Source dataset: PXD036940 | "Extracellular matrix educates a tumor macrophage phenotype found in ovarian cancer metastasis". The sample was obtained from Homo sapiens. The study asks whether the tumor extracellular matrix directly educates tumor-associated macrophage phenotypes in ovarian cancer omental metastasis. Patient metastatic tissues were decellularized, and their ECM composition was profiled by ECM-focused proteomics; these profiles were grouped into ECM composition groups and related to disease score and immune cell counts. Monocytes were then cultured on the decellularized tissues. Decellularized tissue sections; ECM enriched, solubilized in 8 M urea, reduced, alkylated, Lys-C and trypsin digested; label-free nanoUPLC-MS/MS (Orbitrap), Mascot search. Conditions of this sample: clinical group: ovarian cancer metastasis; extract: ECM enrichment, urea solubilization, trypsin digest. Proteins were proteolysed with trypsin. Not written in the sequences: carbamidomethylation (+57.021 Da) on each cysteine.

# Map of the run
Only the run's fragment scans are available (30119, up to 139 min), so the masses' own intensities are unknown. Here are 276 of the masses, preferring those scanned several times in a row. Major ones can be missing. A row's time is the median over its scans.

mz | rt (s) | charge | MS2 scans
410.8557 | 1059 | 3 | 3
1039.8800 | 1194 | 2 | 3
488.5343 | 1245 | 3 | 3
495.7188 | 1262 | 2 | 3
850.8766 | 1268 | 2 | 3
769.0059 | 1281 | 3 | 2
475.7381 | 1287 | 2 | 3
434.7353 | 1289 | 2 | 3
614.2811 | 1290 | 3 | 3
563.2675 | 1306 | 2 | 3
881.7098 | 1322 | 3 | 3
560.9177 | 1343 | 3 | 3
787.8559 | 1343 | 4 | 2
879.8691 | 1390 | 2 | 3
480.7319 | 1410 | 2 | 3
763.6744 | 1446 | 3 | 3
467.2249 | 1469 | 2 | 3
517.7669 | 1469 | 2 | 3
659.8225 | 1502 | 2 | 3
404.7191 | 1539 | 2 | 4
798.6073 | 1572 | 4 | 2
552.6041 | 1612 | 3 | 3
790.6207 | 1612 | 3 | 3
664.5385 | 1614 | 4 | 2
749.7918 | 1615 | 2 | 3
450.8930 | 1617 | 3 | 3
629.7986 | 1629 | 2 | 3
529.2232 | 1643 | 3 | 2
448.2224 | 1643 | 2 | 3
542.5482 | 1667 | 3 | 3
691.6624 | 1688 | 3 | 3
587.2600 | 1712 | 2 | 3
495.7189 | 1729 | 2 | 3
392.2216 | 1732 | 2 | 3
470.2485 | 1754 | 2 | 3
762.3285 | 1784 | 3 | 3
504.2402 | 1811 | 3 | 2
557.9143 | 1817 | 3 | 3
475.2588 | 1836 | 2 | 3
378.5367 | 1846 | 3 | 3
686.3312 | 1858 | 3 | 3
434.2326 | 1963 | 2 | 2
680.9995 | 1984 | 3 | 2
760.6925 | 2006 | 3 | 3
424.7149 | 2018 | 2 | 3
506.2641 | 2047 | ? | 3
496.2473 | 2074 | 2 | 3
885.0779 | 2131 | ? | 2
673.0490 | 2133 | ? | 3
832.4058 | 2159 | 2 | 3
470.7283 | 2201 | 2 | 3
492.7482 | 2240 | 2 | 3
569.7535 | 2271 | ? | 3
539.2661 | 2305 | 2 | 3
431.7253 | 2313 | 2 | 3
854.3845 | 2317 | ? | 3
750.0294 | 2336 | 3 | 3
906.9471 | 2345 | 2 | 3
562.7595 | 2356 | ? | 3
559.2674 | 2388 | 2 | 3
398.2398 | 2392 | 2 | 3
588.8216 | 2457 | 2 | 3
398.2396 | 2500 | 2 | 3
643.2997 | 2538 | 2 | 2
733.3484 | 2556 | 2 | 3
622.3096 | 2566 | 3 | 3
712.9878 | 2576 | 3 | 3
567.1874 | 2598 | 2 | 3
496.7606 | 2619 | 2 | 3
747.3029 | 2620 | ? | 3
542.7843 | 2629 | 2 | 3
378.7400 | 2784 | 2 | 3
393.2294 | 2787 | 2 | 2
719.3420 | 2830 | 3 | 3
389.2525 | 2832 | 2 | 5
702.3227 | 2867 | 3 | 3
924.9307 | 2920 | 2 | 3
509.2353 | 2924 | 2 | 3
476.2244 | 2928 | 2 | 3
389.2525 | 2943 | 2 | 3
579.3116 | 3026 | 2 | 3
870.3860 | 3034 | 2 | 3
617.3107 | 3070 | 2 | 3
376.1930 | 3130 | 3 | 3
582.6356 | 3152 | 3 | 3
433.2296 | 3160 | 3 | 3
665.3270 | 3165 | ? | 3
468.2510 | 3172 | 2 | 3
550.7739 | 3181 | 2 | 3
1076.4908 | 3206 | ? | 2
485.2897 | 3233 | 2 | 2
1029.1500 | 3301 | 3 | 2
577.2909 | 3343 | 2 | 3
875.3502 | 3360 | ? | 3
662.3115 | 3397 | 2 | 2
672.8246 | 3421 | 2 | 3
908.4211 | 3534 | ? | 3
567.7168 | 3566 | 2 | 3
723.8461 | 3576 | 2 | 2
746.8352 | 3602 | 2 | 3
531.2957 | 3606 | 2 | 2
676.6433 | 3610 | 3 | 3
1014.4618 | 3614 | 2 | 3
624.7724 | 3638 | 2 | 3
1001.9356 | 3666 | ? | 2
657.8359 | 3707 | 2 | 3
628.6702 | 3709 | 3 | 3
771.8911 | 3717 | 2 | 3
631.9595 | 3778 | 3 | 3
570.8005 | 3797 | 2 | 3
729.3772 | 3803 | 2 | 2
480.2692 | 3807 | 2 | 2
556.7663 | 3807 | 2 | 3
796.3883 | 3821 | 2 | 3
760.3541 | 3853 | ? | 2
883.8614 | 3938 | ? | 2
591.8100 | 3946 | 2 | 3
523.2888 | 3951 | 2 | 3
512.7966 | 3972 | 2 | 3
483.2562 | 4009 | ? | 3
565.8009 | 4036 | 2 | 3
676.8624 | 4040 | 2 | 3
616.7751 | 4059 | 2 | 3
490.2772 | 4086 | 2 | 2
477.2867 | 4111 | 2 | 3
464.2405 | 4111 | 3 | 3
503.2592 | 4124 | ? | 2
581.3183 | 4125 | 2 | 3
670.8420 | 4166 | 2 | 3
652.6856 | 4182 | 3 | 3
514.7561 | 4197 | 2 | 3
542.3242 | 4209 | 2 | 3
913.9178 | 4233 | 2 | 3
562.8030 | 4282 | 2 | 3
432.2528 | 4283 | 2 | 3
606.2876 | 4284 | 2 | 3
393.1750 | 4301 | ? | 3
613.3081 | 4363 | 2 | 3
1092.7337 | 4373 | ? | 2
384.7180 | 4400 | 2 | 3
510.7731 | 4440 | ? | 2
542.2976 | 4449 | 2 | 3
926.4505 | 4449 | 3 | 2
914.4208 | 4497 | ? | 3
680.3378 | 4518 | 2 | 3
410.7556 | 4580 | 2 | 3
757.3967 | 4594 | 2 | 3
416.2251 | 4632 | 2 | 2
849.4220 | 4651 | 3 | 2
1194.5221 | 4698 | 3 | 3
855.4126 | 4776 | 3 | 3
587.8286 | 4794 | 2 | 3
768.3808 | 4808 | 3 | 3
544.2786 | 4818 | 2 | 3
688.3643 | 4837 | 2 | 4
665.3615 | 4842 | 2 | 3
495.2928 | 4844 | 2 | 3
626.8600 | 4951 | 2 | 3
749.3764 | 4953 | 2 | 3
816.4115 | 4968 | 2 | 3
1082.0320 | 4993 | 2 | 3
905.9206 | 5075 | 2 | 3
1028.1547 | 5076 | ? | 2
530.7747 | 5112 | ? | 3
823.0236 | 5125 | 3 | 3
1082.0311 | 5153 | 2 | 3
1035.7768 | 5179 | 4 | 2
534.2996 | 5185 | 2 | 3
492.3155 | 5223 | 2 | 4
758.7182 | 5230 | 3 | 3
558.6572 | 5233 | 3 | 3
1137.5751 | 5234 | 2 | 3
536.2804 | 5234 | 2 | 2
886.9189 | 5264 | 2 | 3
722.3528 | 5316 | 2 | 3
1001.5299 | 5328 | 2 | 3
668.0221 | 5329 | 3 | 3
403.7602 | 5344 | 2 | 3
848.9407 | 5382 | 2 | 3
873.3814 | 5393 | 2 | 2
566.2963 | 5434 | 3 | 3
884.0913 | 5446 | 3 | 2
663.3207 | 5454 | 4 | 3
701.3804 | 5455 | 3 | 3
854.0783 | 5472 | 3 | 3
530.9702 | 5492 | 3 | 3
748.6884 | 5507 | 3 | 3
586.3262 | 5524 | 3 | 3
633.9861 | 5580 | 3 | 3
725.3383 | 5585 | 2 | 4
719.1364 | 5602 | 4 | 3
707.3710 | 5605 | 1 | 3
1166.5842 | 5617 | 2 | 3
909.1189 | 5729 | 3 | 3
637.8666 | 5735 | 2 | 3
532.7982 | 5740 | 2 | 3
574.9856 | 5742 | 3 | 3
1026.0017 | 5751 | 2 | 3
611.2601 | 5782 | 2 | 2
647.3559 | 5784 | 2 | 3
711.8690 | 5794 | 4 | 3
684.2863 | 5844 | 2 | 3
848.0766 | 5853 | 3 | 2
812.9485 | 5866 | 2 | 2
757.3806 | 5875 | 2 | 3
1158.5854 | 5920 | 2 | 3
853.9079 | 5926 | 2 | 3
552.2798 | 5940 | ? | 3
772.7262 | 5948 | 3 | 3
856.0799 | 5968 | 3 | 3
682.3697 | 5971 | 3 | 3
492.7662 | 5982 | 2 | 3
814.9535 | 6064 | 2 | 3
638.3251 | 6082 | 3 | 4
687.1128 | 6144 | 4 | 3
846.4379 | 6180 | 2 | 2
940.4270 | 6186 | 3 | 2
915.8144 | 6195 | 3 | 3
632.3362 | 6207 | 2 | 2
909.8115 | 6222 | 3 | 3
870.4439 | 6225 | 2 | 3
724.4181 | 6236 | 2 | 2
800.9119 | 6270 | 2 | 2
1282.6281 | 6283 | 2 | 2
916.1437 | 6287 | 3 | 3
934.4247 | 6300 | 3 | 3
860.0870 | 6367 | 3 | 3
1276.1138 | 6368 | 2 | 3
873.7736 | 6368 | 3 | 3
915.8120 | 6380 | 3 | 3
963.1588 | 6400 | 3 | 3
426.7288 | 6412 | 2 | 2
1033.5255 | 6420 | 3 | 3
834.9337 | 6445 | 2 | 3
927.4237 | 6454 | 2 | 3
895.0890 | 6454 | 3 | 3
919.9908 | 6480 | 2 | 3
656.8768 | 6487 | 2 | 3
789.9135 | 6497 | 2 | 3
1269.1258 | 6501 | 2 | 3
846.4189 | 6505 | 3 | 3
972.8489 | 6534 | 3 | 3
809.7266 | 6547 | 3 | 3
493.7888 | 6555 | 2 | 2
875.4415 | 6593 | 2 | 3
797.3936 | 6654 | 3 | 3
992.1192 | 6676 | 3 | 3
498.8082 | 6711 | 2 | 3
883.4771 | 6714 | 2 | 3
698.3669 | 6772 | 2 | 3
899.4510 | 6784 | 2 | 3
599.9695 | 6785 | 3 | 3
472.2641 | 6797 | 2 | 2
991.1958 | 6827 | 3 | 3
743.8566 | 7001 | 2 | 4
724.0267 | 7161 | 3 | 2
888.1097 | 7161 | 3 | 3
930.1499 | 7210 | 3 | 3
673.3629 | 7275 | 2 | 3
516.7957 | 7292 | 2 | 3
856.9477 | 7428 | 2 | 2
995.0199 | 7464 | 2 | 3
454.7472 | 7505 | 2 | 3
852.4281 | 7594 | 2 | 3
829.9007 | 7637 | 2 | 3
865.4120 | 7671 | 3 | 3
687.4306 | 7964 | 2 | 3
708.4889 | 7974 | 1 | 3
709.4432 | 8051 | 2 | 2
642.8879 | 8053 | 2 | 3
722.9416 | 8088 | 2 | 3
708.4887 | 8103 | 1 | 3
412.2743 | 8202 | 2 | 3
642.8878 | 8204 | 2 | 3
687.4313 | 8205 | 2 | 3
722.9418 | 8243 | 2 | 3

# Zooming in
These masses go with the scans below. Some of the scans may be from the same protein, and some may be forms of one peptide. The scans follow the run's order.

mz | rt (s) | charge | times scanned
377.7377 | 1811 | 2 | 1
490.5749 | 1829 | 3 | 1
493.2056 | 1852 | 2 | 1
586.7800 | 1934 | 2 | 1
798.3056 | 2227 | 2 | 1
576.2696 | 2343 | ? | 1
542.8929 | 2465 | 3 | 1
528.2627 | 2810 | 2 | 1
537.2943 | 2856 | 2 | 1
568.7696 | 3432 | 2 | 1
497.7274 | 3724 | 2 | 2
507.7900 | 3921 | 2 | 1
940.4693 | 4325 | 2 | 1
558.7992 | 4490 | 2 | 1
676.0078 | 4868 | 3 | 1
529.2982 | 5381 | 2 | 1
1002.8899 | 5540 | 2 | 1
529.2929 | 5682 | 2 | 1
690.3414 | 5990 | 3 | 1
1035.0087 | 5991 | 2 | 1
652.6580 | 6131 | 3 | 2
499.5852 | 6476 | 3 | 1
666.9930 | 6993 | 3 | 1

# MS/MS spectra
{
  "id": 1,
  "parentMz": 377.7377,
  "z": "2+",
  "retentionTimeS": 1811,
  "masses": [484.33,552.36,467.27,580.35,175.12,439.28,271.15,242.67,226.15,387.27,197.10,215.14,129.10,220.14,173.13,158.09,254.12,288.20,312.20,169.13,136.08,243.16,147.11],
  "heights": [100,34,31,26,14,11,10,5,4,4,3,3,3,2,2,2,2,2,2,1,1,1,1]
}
Fragment matches:
484.33 → y4
552.36 → a6
467.27 → b5
580.35 → b6
175.12 → y1
439.28 → a5
271.15 → b3
242.67 → y4++
387.27 → y3
158.09 → y1-NH3
254.12 → b3-NH3
288.20 → y2
312.20 → y5-NH3++
243.16 → a3
Best candidate: GGRPVLR (0.95)

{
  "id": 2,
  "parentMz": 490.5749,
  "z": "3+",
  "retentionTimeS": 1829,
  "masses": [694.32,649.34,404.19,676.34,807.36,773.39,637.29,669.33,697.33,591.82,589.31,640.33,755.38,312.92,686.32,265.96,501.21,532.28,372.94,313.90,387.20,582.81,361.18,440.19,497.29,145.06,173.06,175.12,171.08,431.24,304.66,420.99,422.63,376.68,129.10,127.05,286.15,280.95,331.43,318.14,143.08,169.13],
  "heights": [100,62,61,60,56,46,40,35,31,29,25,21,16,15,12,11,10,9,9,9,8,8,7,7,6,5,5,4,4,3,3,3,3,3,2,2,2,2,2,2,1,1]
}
Fragment matches:
649.34 → y12++
676.34 → y6
773.39 → y7
669.33 → a6
697.33 → b6
591.82 → y11++
589.31 → y5
640.33 → y12-H2O++
755.38 → y7-H2O
501.21 → b4
387.20 → y7++
582.81 → y11-H2O++
145.06 → a1
173.06 → b1
175.12 → y1
431.24 → y3
286.15 → y2-NH3
Best candidate: [Carbamyl]-EDGRPVPSGTQQR (0.85)

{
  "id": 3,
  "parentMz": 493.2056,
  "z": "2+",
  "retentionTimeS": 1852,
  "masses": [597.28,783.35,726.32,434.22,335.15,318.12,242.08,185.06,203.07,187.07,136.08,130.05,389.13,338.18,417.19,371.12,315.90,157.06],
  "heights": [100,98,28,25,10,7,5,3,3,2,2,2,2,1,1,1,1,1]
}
Fragment matches:
597.28 → y4
783.35 → y6
726.32 → y5
434.22 → y3
335.15 → y2
318.12 → y2-NH3
242.08 → b3-H2O
185.06 → b2-H2O
203.07 → b2
187.07 → internal-GE
136.08 → Imm-Y
389.13 → b4
417.19 → y3-NH3
371.12 → b4-H2O
Best candidate: DSGEYVCR (0.99)

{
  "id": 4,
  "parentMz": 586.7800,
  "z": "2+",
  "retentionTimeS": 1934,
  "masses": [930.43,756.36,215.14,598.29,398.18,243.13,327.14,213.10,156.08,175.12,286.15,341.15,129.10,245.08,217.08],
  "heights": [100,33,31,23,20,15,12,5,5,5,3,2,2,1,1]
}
Fragment matches:
930.43 → y10
756.36 → y8
215.14 → a2
598.29 → y6
398.18 → y4
243.13 → b2
327.14 → y3
213.10 → y2
156.08 → y1
217.08 → internal-ES
Best candidate: IESSSASLANGH (0.99)

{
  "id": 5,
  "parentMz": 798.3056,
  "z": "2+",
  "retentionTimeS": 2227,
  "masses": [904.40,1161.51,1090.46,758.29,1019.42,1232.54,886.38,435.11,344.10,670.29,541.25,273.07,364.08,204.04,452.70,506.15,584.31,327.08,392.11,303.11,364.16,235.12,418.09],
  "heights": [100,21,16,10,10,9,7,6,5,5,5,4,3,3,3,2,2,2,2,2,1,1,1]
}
Fragment matches:
904.40 → y7
1161.51 → y10
1090.46 → y9
758.29 → internal-PHECYA
1019.42 → y8
1232.54 → y11
886.38 → y7-H2O
435.11 → b3
670.29 → y5
541.25 → y4
364.08 → b2
204.04 → b1
452.70 → y7++
506.15 → b4
303.11 → internal-CAA
364.16 → internal-PHE
235.12 → internal-PH
Best candidate: [Carbamyl]-CCAAADPHECYAK (0.90)

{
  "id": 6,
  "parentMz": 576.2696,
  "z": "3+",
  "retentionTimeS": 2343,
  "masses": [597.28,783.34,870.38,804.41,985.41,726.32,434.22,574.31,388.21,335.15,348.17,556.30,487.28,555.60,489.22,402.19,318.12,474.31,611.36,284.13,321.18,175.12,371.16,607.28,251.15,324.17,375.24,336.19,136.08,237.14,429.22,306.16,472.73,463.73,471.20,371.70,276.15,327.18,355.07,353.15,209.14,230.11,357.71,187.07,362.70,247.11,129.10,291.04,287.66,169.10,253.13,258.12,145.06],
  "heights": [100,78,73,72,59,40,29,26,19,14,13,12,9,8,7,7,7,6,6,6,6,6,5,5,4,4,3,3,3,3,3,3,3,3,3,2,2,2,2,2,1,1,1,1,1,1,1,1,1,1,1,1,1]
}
Against scan 3, this peptide measures about 741.39 Da heavier. Recurring here: scan 3's y2, y3, y4, y5 and y6.
Fragment matches:
597.28 → y4
783.34 → y6
870.38 → y7
985.41 → y8
726.32 → y5
434.22 → y3
574.31 → b5
388.21 → b3
335.15 → y2
556.30 → b5-H2O
487.28 → b4
318.12 → y2-NH3
284.13 → internal-PAD
175.12 → y1
371.16 → internal-SPAD
251.15 → b2
324.17 → internal-HVS
336.19 → b6++
136.08 → Imm-Y
237.14 → internal-HV
429.22 → b8++
306.16 → internal-HVS-H2O
472.73 → b9++
463.73 → b9-H2O++
371.70 → b7++
327.18 → b6-H2O++
209.14 → internal-HV-CO
187.07 → internal-AD
362.70 → b7-H2O++
287.66 → b5++
169.10 → internal-PA
145.06 → internal-SG
Best candidate: LHHVSPADSGEYVCR (0.99)

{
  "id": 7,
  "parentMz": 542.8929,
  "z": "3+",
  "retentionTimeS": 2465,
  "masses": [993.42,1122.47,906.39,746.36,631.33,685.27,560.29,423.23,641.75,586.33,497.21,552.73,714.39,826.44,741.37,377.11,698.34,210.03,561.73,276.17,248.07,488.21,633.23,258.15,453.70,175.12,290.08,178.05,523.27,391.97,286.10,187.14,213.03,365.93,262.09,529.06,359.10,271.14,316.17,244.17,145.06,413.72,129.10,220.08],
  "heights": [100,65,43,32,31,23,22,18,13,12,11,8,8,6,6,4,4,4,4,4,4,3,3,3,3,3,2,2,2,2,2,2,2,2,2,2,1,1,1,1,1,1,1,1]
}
Fragment matches:
993.42 → y8
1122.47 → y9
906.39 → y7
746.36 → y6
631.33 → y5
685.27 → y11++
560.29 → y4
423.23 → y3
641.75 → y10++
497.21 → y8++
552.73 → y9-H2O++
377.11 → internal-SCE
561.73 → y9++
276.17 → y2
248.07 → internal-SC
488.21 → y8-H2O++
633.23 → y10-NH3++
258.15 → b3
453.70 → y7++
175.12 → y1
290.08 → internal-CE
262.09 → internal-CE-CO
359.10 → internal-SCE-H2O
316.17 → y5++
145.06 → b2
220.08 → internal-SC-CO
Best candidate: SGLSCESCDAHFTR (0.99)

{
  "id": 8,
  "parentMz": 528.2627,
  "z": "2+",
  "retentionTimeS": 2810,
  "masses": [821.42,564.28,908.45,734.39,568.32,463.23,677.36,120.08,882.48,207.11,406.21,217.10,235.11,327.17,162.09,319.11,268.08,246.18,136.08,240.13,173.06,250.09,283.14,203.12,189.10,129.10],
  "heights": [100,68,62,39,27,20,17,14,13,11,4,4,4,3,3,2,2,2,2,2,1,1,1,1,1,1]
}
Fragment matches:
821.42 → y8
564.28 → y5
908.45 → y9
734.39 → y7
463.23 → y4
677.36 → y6
120.08 → Imm-F
207.11 → a2
406.21 → y3
217.10 → b2-H2O
235.11 → b2
319.11 → internal-TGC
246.18 → y2
129.10 → y1-H2O
Best candidate: FSSGITGCVK (0.99)

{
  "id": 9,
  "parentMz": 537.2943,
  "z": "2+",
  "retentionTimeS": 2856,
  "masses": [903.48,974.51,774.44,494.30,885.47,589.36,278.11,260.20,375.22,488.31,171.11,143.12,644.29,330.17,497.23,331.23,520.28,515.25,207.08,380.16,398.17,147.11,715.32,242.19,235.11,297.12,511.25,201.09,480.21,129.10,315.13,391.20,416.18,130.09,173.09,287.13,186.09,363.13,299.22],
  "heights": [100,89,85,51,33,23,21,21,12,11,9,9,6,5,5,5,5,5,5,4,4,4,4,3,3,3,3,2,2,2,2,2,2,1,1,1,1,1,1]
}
Fragment matches:
903.48 → y8
974.51 → y9
774.44 → y7
885.47 → y8-H2O
589.36 → y5
260.20 → y2
375.22 → y3
488.31 → y4
171.11 → b2
143.12 → a2
330.17 → internal-TLD
147.11 → y1
297.12 → internal-EGQ-H2O
201.09 → internal-AE
129.10 → y1-H2O
315.13 → internal-EGQ
416.18 → internal-EGQT
130.09 → y1-NH3
173.09 → internal-AE-CO
287.13 → internal-GQT
186.09 → internal-GQ
Best candidate: VAEGQTLDLK (0.99)

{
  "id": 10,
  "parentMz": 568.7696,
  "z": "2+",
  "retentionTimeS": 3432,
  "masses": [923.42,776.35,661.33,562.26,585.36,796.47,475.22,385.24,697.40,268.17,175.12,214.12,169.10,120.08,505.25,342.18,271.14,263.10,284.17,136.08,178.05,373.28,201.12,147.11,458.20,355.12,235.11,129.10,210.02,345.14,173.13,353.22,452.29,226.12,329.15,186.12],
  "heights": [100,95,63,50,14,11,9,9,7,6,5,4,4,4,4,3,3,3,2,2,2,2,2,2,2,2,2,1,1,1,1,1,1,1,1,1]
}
Fragment matches:
923.42 → y8
776.35 → b8
661.33 → y6
562.26 → y5
475.22 → y4
175.12 → y1
214.12 → b3
120.08 → Imm-F
263.10 → internal-FD
458.20 → b5-H2O
235.11 → internal-FD-CO
186.12 → a3
Best candidate: GGVFDVSNADR (0.99)

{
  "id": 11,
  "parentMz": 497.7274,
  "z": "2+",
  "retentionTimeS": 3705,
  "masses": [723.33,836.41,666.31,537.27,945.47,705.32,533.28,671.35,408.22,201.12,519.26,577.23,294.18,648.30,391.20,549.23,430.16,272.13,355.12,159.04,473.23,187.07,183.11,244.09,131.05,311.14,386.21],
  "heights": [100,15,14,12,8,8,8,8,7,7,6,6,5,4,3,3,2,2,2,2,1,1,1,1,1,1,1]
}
Fragment matches:
723.33 → y6
836.41 → y7
666.31 → y5
537.27 → y4
705.32 → y6-H2O
408.22 → y3
519.26 → y4-H2O
294.18 → y2
648.30 → y5-H2O
391.20 → y3-NH3
430.16 → internal-GEEN
272.13 → b2
159.04 → b1
187.07 → internal-GE
244.09 → internal-EN
131.05 → a1
311.14 → b3-H2O
Best candidate: [Carbamyl]-DLGEENFK (0.90)

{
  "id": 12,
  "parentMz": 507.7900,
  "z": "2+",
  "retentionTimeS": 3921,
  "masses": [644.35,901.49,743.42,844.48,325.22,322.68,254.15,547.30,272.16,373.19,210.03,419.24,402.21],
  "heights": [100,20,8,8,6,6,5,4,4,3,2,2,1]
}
Fragment matches:
644.35 → y5
901.49 → y8
743.42 → b7
844.48 → y7
322.68 → y5++
254.15 → b3-H2O
547.30 → y4
272.16 → b3
373.19 → internal-PQF
419.24 → y3
402.21 → y3-NH3
Best candidate: LGTVPQFPR (0.99)

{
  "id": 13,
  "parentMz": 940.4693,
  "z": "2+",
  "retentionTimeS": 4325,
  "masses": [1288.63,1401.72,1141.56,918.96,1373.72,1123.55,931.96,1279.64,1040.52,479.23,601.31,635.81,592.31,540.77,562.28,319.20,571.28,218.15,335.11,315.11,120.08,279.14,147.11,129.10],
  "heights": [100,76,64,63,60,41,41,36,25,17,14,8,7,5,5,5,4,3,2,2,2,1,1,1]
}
Fragment matches:
1288.63 → b12
1401.72 → b13
1141.56 → b11
1373.72 → a13
1123.55 → b11-H2O
931.96 → p-NH3++
1279.64 → y12
1040.52 → b10
479.23 → y4
601.31 → b5
635.81 → b12-H2O++
592.31 → y5
562.28 → b11-H2O++
319.20 → y3
571.28 → b11++
218.15 → y2
120.08 → Imm-F
147.11 → y1
129.10 → y1-H2O
Best candidate: [Carbamyl]-SQSVRPGADVTFICTAK (0.90)

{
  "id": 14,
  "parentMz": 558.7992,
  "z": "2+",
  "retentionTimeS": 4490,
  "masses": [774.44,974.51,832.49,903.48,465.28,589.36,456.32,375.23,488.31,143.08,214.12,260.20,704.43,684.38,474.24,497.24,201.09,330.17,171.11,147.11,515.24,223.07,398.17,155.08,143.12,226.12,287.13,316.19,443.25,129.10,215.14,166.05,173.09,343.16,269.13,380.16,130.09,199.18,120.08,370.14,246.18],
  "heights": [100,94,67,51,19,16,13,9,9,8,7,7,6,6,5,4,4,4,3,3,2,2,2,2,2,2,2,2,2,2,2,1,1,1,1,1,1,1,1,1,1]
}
Against scan 9, the neutral mass is about 43.01 Da heavier. Recurring here: scan 9's y1, y2, y3, y4, y5, y7, y8 and y9. Shifted by that mass: that scan's b2 to 214.12.
Fragment matches:
774.44 → y7
974.51 → y9
903.48 → y8
589.36 → y5
375.23 → y3
488.31 → y4
143.08 → b1
214.12 → b2
260.20 → y2
201.09 → internal-AE
330.17 → internal-TLD
147.11 → y1
287.13 → internal-GQT
443.25 → internal-TLDL
129.10 → y1-H2O
215.14 → internal-TL
173.09 → internal-AE-CO
343.16 → b3
269.13 → internal-GQT-H2O
130.09 → y1-NH3
Best candidate: [Carbamyl]-VAEGQTLDLK (0.85)

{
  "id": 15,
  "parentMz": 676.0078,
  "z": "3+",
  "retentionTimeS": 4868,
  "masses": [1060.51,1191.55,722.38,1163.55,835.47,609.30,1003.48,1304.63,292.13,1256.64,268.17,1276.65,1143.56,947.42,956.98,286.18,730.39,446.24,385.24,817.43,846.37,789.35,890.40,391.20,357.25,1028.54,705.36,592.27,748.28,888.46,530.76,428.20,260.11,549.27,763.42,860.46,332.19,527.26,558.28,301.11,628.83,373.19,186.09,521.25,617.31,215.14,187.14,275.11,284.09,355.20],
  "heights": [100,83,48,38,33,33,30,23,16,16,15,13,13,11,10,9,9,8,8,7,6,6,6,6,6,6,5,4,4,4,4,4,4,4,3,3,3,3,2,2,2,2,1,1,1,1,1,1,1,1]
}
Fragment matches:
1060.51 → b10
1191.55 → b11
722.38 → y6
1163.55 → a11
835.47 → y7
609.30 → y5
1003.48 → b9
1304.63 → b12
730.39 → b6
446.24 → y4
817.43 → b7
705.36 → y6-NH3
592.27 → y5-NH3
888.46 → b8
530.76 → b10++
860.46 → a8
332.19 → y3
186.09 → internal-GQ
215.14 → b2
187.14 → a2
Best candidate: ITFRPDSADGMLLYNGQK (0.99)

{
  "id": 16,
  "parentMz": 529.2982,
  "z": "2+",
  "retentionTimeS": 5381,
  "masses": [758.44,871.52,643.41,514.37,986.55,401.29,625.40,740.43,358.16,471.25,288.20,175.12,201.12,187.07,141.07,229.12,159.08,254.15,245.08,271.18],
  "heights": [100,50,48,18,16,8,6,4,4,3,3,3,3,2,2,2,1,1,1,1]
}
Fragment matches:
758.44 → y6
871.52 → y7
643.41 → y5
514.37 → y4
986.55 → y8
401.29 → y3
625.40 → y5-H2O
740.43 → y6-H2O
358.16 → internal-LDE
471.25 → internal-LDEL
288.20 → y2
175.12 → y1
201.12 → internal-DL-CO
187.07 → b2
229.12 → internal-DL
159.08 → a2
245.08 → internal-DE
271.18 → y2-NH3
Best candidate: ADLDELLIR (0.99)

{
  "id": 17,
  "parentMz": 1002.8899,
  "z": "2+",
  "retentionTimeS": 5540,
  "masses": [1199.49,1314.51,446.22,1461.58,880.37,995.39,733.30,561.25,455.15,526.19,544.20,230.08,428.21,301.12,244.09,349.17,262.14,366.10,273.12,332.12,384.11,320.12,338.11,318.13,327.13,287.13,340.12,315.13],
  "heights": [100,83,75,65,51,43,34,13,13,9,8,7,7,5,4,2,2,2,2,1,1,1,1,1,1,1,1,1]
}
Fragment matches:
1199.49 → y11
1314.51 → y12
446.22 → y4
1461.58 → y13
880.37 → y8
995.39 → y9
733.30 → y7
561.25 → y5
455.15 → b6-H2O
526.19 → b7-H2O
544.20 → b7
230.08 → b3
428.21 → y4-H2O
301.12 → b4
244.09 → internal-GDA
349.17 → y3
262.14 → y2
273.12 → a4
320.12 → internal-FDG
340.12 → b5-H2O
315.13 → internal-AGDA
Best candidate: GGDAGDAFDGFDFGDDPSDK (0.99)

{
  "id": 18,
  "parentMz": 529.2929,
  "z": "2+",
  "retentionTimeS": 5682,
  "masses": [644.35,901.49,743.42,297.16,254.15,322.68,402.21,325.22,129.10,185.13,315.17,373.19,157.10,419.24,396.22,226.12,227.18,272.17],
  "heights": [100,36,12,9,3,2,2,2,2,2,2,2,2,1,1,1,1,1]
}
Against scan 12, this peptide measures about 43.01 Da heavier. The peaks in common include that scan's y3, y5, y5++ and y8. Shifted by that mass: that scan's b3 to 315.17.
Fragment matches:
644.35 → y5
901.49 → y8
743.42 → y6
297.16 → b3-H2O
322.68 → y5++
402.21 → y3-NH3
129.10 → a1
315.17 → b3
373.19 → internal-PQF
157.10 → b1
419.24 → y3
396.22 → b4-H2O
226.12 → internal-PQ
272.17 → y2
Best candidate: [Carbamyl]-LGTVPQFPR (0.90)

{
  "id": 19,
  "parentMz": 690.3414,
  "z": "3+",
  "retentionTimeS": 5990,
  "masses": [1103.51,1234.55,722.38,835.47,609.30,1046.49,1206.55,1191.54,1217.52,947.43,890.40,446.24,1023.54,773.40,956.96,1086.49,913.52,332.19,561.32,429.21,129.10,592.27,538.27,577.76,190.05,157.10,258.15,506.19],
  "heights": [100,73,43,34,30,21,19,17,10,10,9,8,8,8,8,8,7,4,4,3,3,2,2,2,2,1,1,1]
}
Compared with scan 15, this peptide measures about 43.00 Da heavier. Recurring here: scan 15's y3, y4, y5, y6 and y7. Shifted by that mass: scan 15's b2 to 258.15, b6 to 773.40, b9 to 1046.49, b10 to 1103.51, b11 to 1234.55.
Fragment matches:
1103.51 → b10
1234.55 → b11
722.38 → y6
835.47 → y7
609.30 → y5
1046.49 → b9
1206.55 → a11
1217.52 → b11-NH3
446.24 → y4
1023.54 → y9
773.40 → b6
956.96 → y17++
1086.49 → b10-NH3
332.19 → y3
561.32 → b4
429.21 → y4-NH3
129.10 → a1
592.27 → y5-NH3
157.10 → b1
258.15 → b2
Best candidate: [Carbamyl]-ITFRPDSADGMLLYNGQK (0.90)

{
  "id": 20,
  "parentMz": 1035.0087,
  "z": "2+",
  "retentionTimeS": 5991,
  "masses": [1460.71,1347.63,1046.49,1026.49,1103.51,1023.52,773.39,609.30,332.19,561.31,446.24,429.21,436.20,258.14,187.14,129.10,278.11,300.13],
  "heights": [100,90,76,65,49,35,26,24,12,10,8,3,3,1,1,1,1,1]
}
Same neutral mass as scan 19, at another charge and at about the same time. Recurring here: that scan's b4, b6, b9, b10, y3, y4, y5 and y9.
Fragment matches:
1460.71 → b13
1347.63 → b12
1046.49 → b9
1026.49 → p-NH3++
1103.51 → b10
1023.52 → y9
773.39 → b6
609.30 → y5
332.19 → y3
561.31 → b4
446.24 → y4
429.21 → y4-NH3
258.14 → b2
129.10 → a1
278.11 → internal-YN
300.13 → internal-NGQ
Best candidate: [Carbamyl]-ITFRPDSADGMLLYNGQK (0.80)

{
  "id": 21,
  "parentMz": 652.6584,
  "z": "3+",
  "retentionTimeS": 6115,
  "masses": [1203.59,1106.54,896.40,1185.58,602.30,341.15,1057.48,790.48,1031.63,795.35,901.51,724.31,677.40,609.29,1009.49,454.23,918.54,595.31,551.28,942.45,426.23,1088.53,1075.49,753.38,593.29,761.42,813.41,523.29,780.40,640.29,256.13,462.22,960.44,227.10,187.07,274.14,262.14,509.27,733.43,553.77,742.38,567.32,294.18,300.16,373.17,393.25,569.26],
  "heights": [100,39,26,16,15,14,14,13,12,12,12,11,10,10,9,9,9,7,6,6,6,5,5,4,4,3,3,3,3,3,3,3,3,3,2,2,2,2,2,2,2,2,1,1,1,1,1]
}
Fragment matches:
1203.59 → y11
1106.54 → y10
896.40 → y8
1185.58 → y11-H2O
602.30 → y11++
341.15 → internal-PEN
795.35 → y7
724.31 → y6
609.29 → y5
1009.49 → y9
454.23 → internal-IPEN
595.31 → internal-PPLTAD
551.28 → internal-PENLP
1088.53 → y10-H2O
753.38 → b7
593.29 → y11-H2O++
640.29 → b6
462.22 → y4
227.10 → internal-PE
187.07 → b2
262.14 → y2
553.77 → y10++
300.16 → b3
373.17 → y3-H2O
Best candidate: DAIPENLPPLTADFAEDK (0.99)

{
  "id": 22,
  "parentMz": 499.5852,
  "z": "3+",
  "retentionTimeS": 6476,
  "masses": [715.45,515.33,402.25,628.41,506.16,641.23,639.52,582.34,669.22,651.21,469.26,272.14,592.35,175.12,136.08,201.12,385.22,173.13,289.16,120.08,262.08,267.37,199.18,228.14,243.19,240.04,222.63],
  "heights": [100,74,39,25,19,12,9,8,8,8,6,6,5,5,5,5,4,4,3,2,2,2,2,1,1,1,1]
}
Fragment matches:
715.45 → y6
515.33 → y4
402.25 → y3
628.41 → y5
506.16 → b4
641.23 → a5
669.22 → b5
651.21 → b5-H2O
272.14 → y2-NH3
175.12 → y1
136.08 → Imm-Y
201.12 → internal-LS
385.22 → y3-NH3
173.13 → internal-LS-CO
289.16 → y2
262.08 → b2
228.14 → internal-LN
Best candidate: CTEDYLSLILNR (0.99)

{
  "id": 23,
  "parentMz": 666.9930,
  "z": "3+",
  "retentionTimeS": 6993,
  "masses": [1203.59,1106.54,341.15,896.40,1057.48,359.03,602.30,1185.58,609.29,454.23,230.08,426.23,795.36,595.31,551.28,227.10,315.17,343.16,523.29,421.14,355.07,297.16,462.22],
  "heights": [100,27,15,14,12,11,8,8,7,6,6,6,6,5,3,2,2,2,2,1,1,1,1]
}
Fragment matches:
1203.59 → y11
1106.54 → y10
341.15 → internal-PEN
896.40 → y8
602.30 → y11++
1185.58 → y11-H2O
609.29 → y5
454.23 → internal-IPEN
230.08 → b2
795.36 → y7
595.31 → internal-PPLTAD
551.28 → internal-PENLP
227.10 → internal-PE
315.17 → a3
343.16 → b3
462.22 → y4
Best candidate: [Carbamyl]-DAIPENLPPLTADFAEDK (0.40)

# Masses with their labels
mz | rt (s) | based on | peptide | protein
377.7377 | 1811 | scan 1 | GGRPVLR | HSPG2
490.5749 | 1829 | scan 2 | [Carbamyl]-EDGRPVPSGTQQR | HSPG2
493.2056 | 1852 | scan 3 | DSGEYVCR | HSPG2
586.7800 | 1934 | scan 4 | IESSSASLANGH | HSPG2
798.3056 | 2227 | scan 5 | [Carbamyl]-CCAAADPHECYAK | ALB
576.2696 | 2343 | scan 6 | LHHVSPADSGEYVCR | HSPG2
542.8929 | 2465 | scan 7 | SGLSCESCDAHFTR | HSPG2
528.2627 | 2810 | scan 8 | FSSGITGCVK | HSPG2
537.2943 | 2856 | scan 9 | VAEGQTLDLK | HSPG2
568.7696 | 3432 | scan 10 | GGVFDVSNADR | CKB
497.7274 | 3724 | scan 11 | [Carbamyl]-DLGEENFK | ALB
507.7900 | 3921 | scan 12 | LGTVPQFPR | HSPG2
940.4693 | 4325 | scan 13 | [Carbamyl]-SQSVRPGADVTFICTAK | HSPG2
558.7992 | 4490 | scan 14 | [Carbamyl]-VAEGQTLDLK | HSPG2
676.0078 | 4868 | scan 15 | ITFRPDSADGMLLYNGQK | HSPG2
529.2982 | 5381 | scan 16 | ADLDELLIR | HSPG2
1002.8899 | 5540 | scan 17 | GGDAGDAFDGFDFGDDPSDK | FGG
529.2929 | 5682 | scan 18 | [Carbamyl]-LGTVPQFPR | HSPG2
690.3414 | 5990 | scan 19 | [Carbamyl]-ITFRPDSADGMLLYNGQK | HSPG2
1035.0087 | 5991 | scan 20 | [Carbamyl]-ITFRPDSADGMLLYNGQK (uncertain) | HSPG2, if the peptide is right
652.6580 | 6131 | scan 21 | DAIPENLPPLTADFAEDK | ALB of Bos taurus, a contaminant
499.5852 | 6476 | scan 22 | CTEDYLSLILNR | ALB of Bos taurus, a contaminant
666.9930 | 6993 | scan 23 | [Carbamyl]-DAIPENLPPLTADFAEDK (only a guess) | ALB of Bos taurus, a contaminant, if the peptide is right

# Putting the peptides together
- Scans 1, 2, 3, 4, 6, 7, 8, 9, 12, 13, 14, 15, 16, 18 and 19: 12 peptides of Basement membrane-specific heparan sulfate proteoglycan core protein (HSPG2, P98160). These scans cover residues 189-197, 738-751, 1486-1494, 1713-1725, 1780-1796, 2111-2118, 2538-2549, 2780-2794, 2838-2847, 3690-3707, 4031-4037 and 4348-4357 of its 4391 residues. Scan 20 may belong here too.
- Scans 5 and 11: 2 peptides of Albumin (ALB, P02768). These scans cover residues 37-44 and 384-396 of its 609 residues.
- Scans 21 and 22: 2 peptides of Albumin (ALB, P02769, Bos taurus), a common contaminant. These scans cover residues 319-336 and 471-482 of its 607 residues. Scan 23 may belong here too.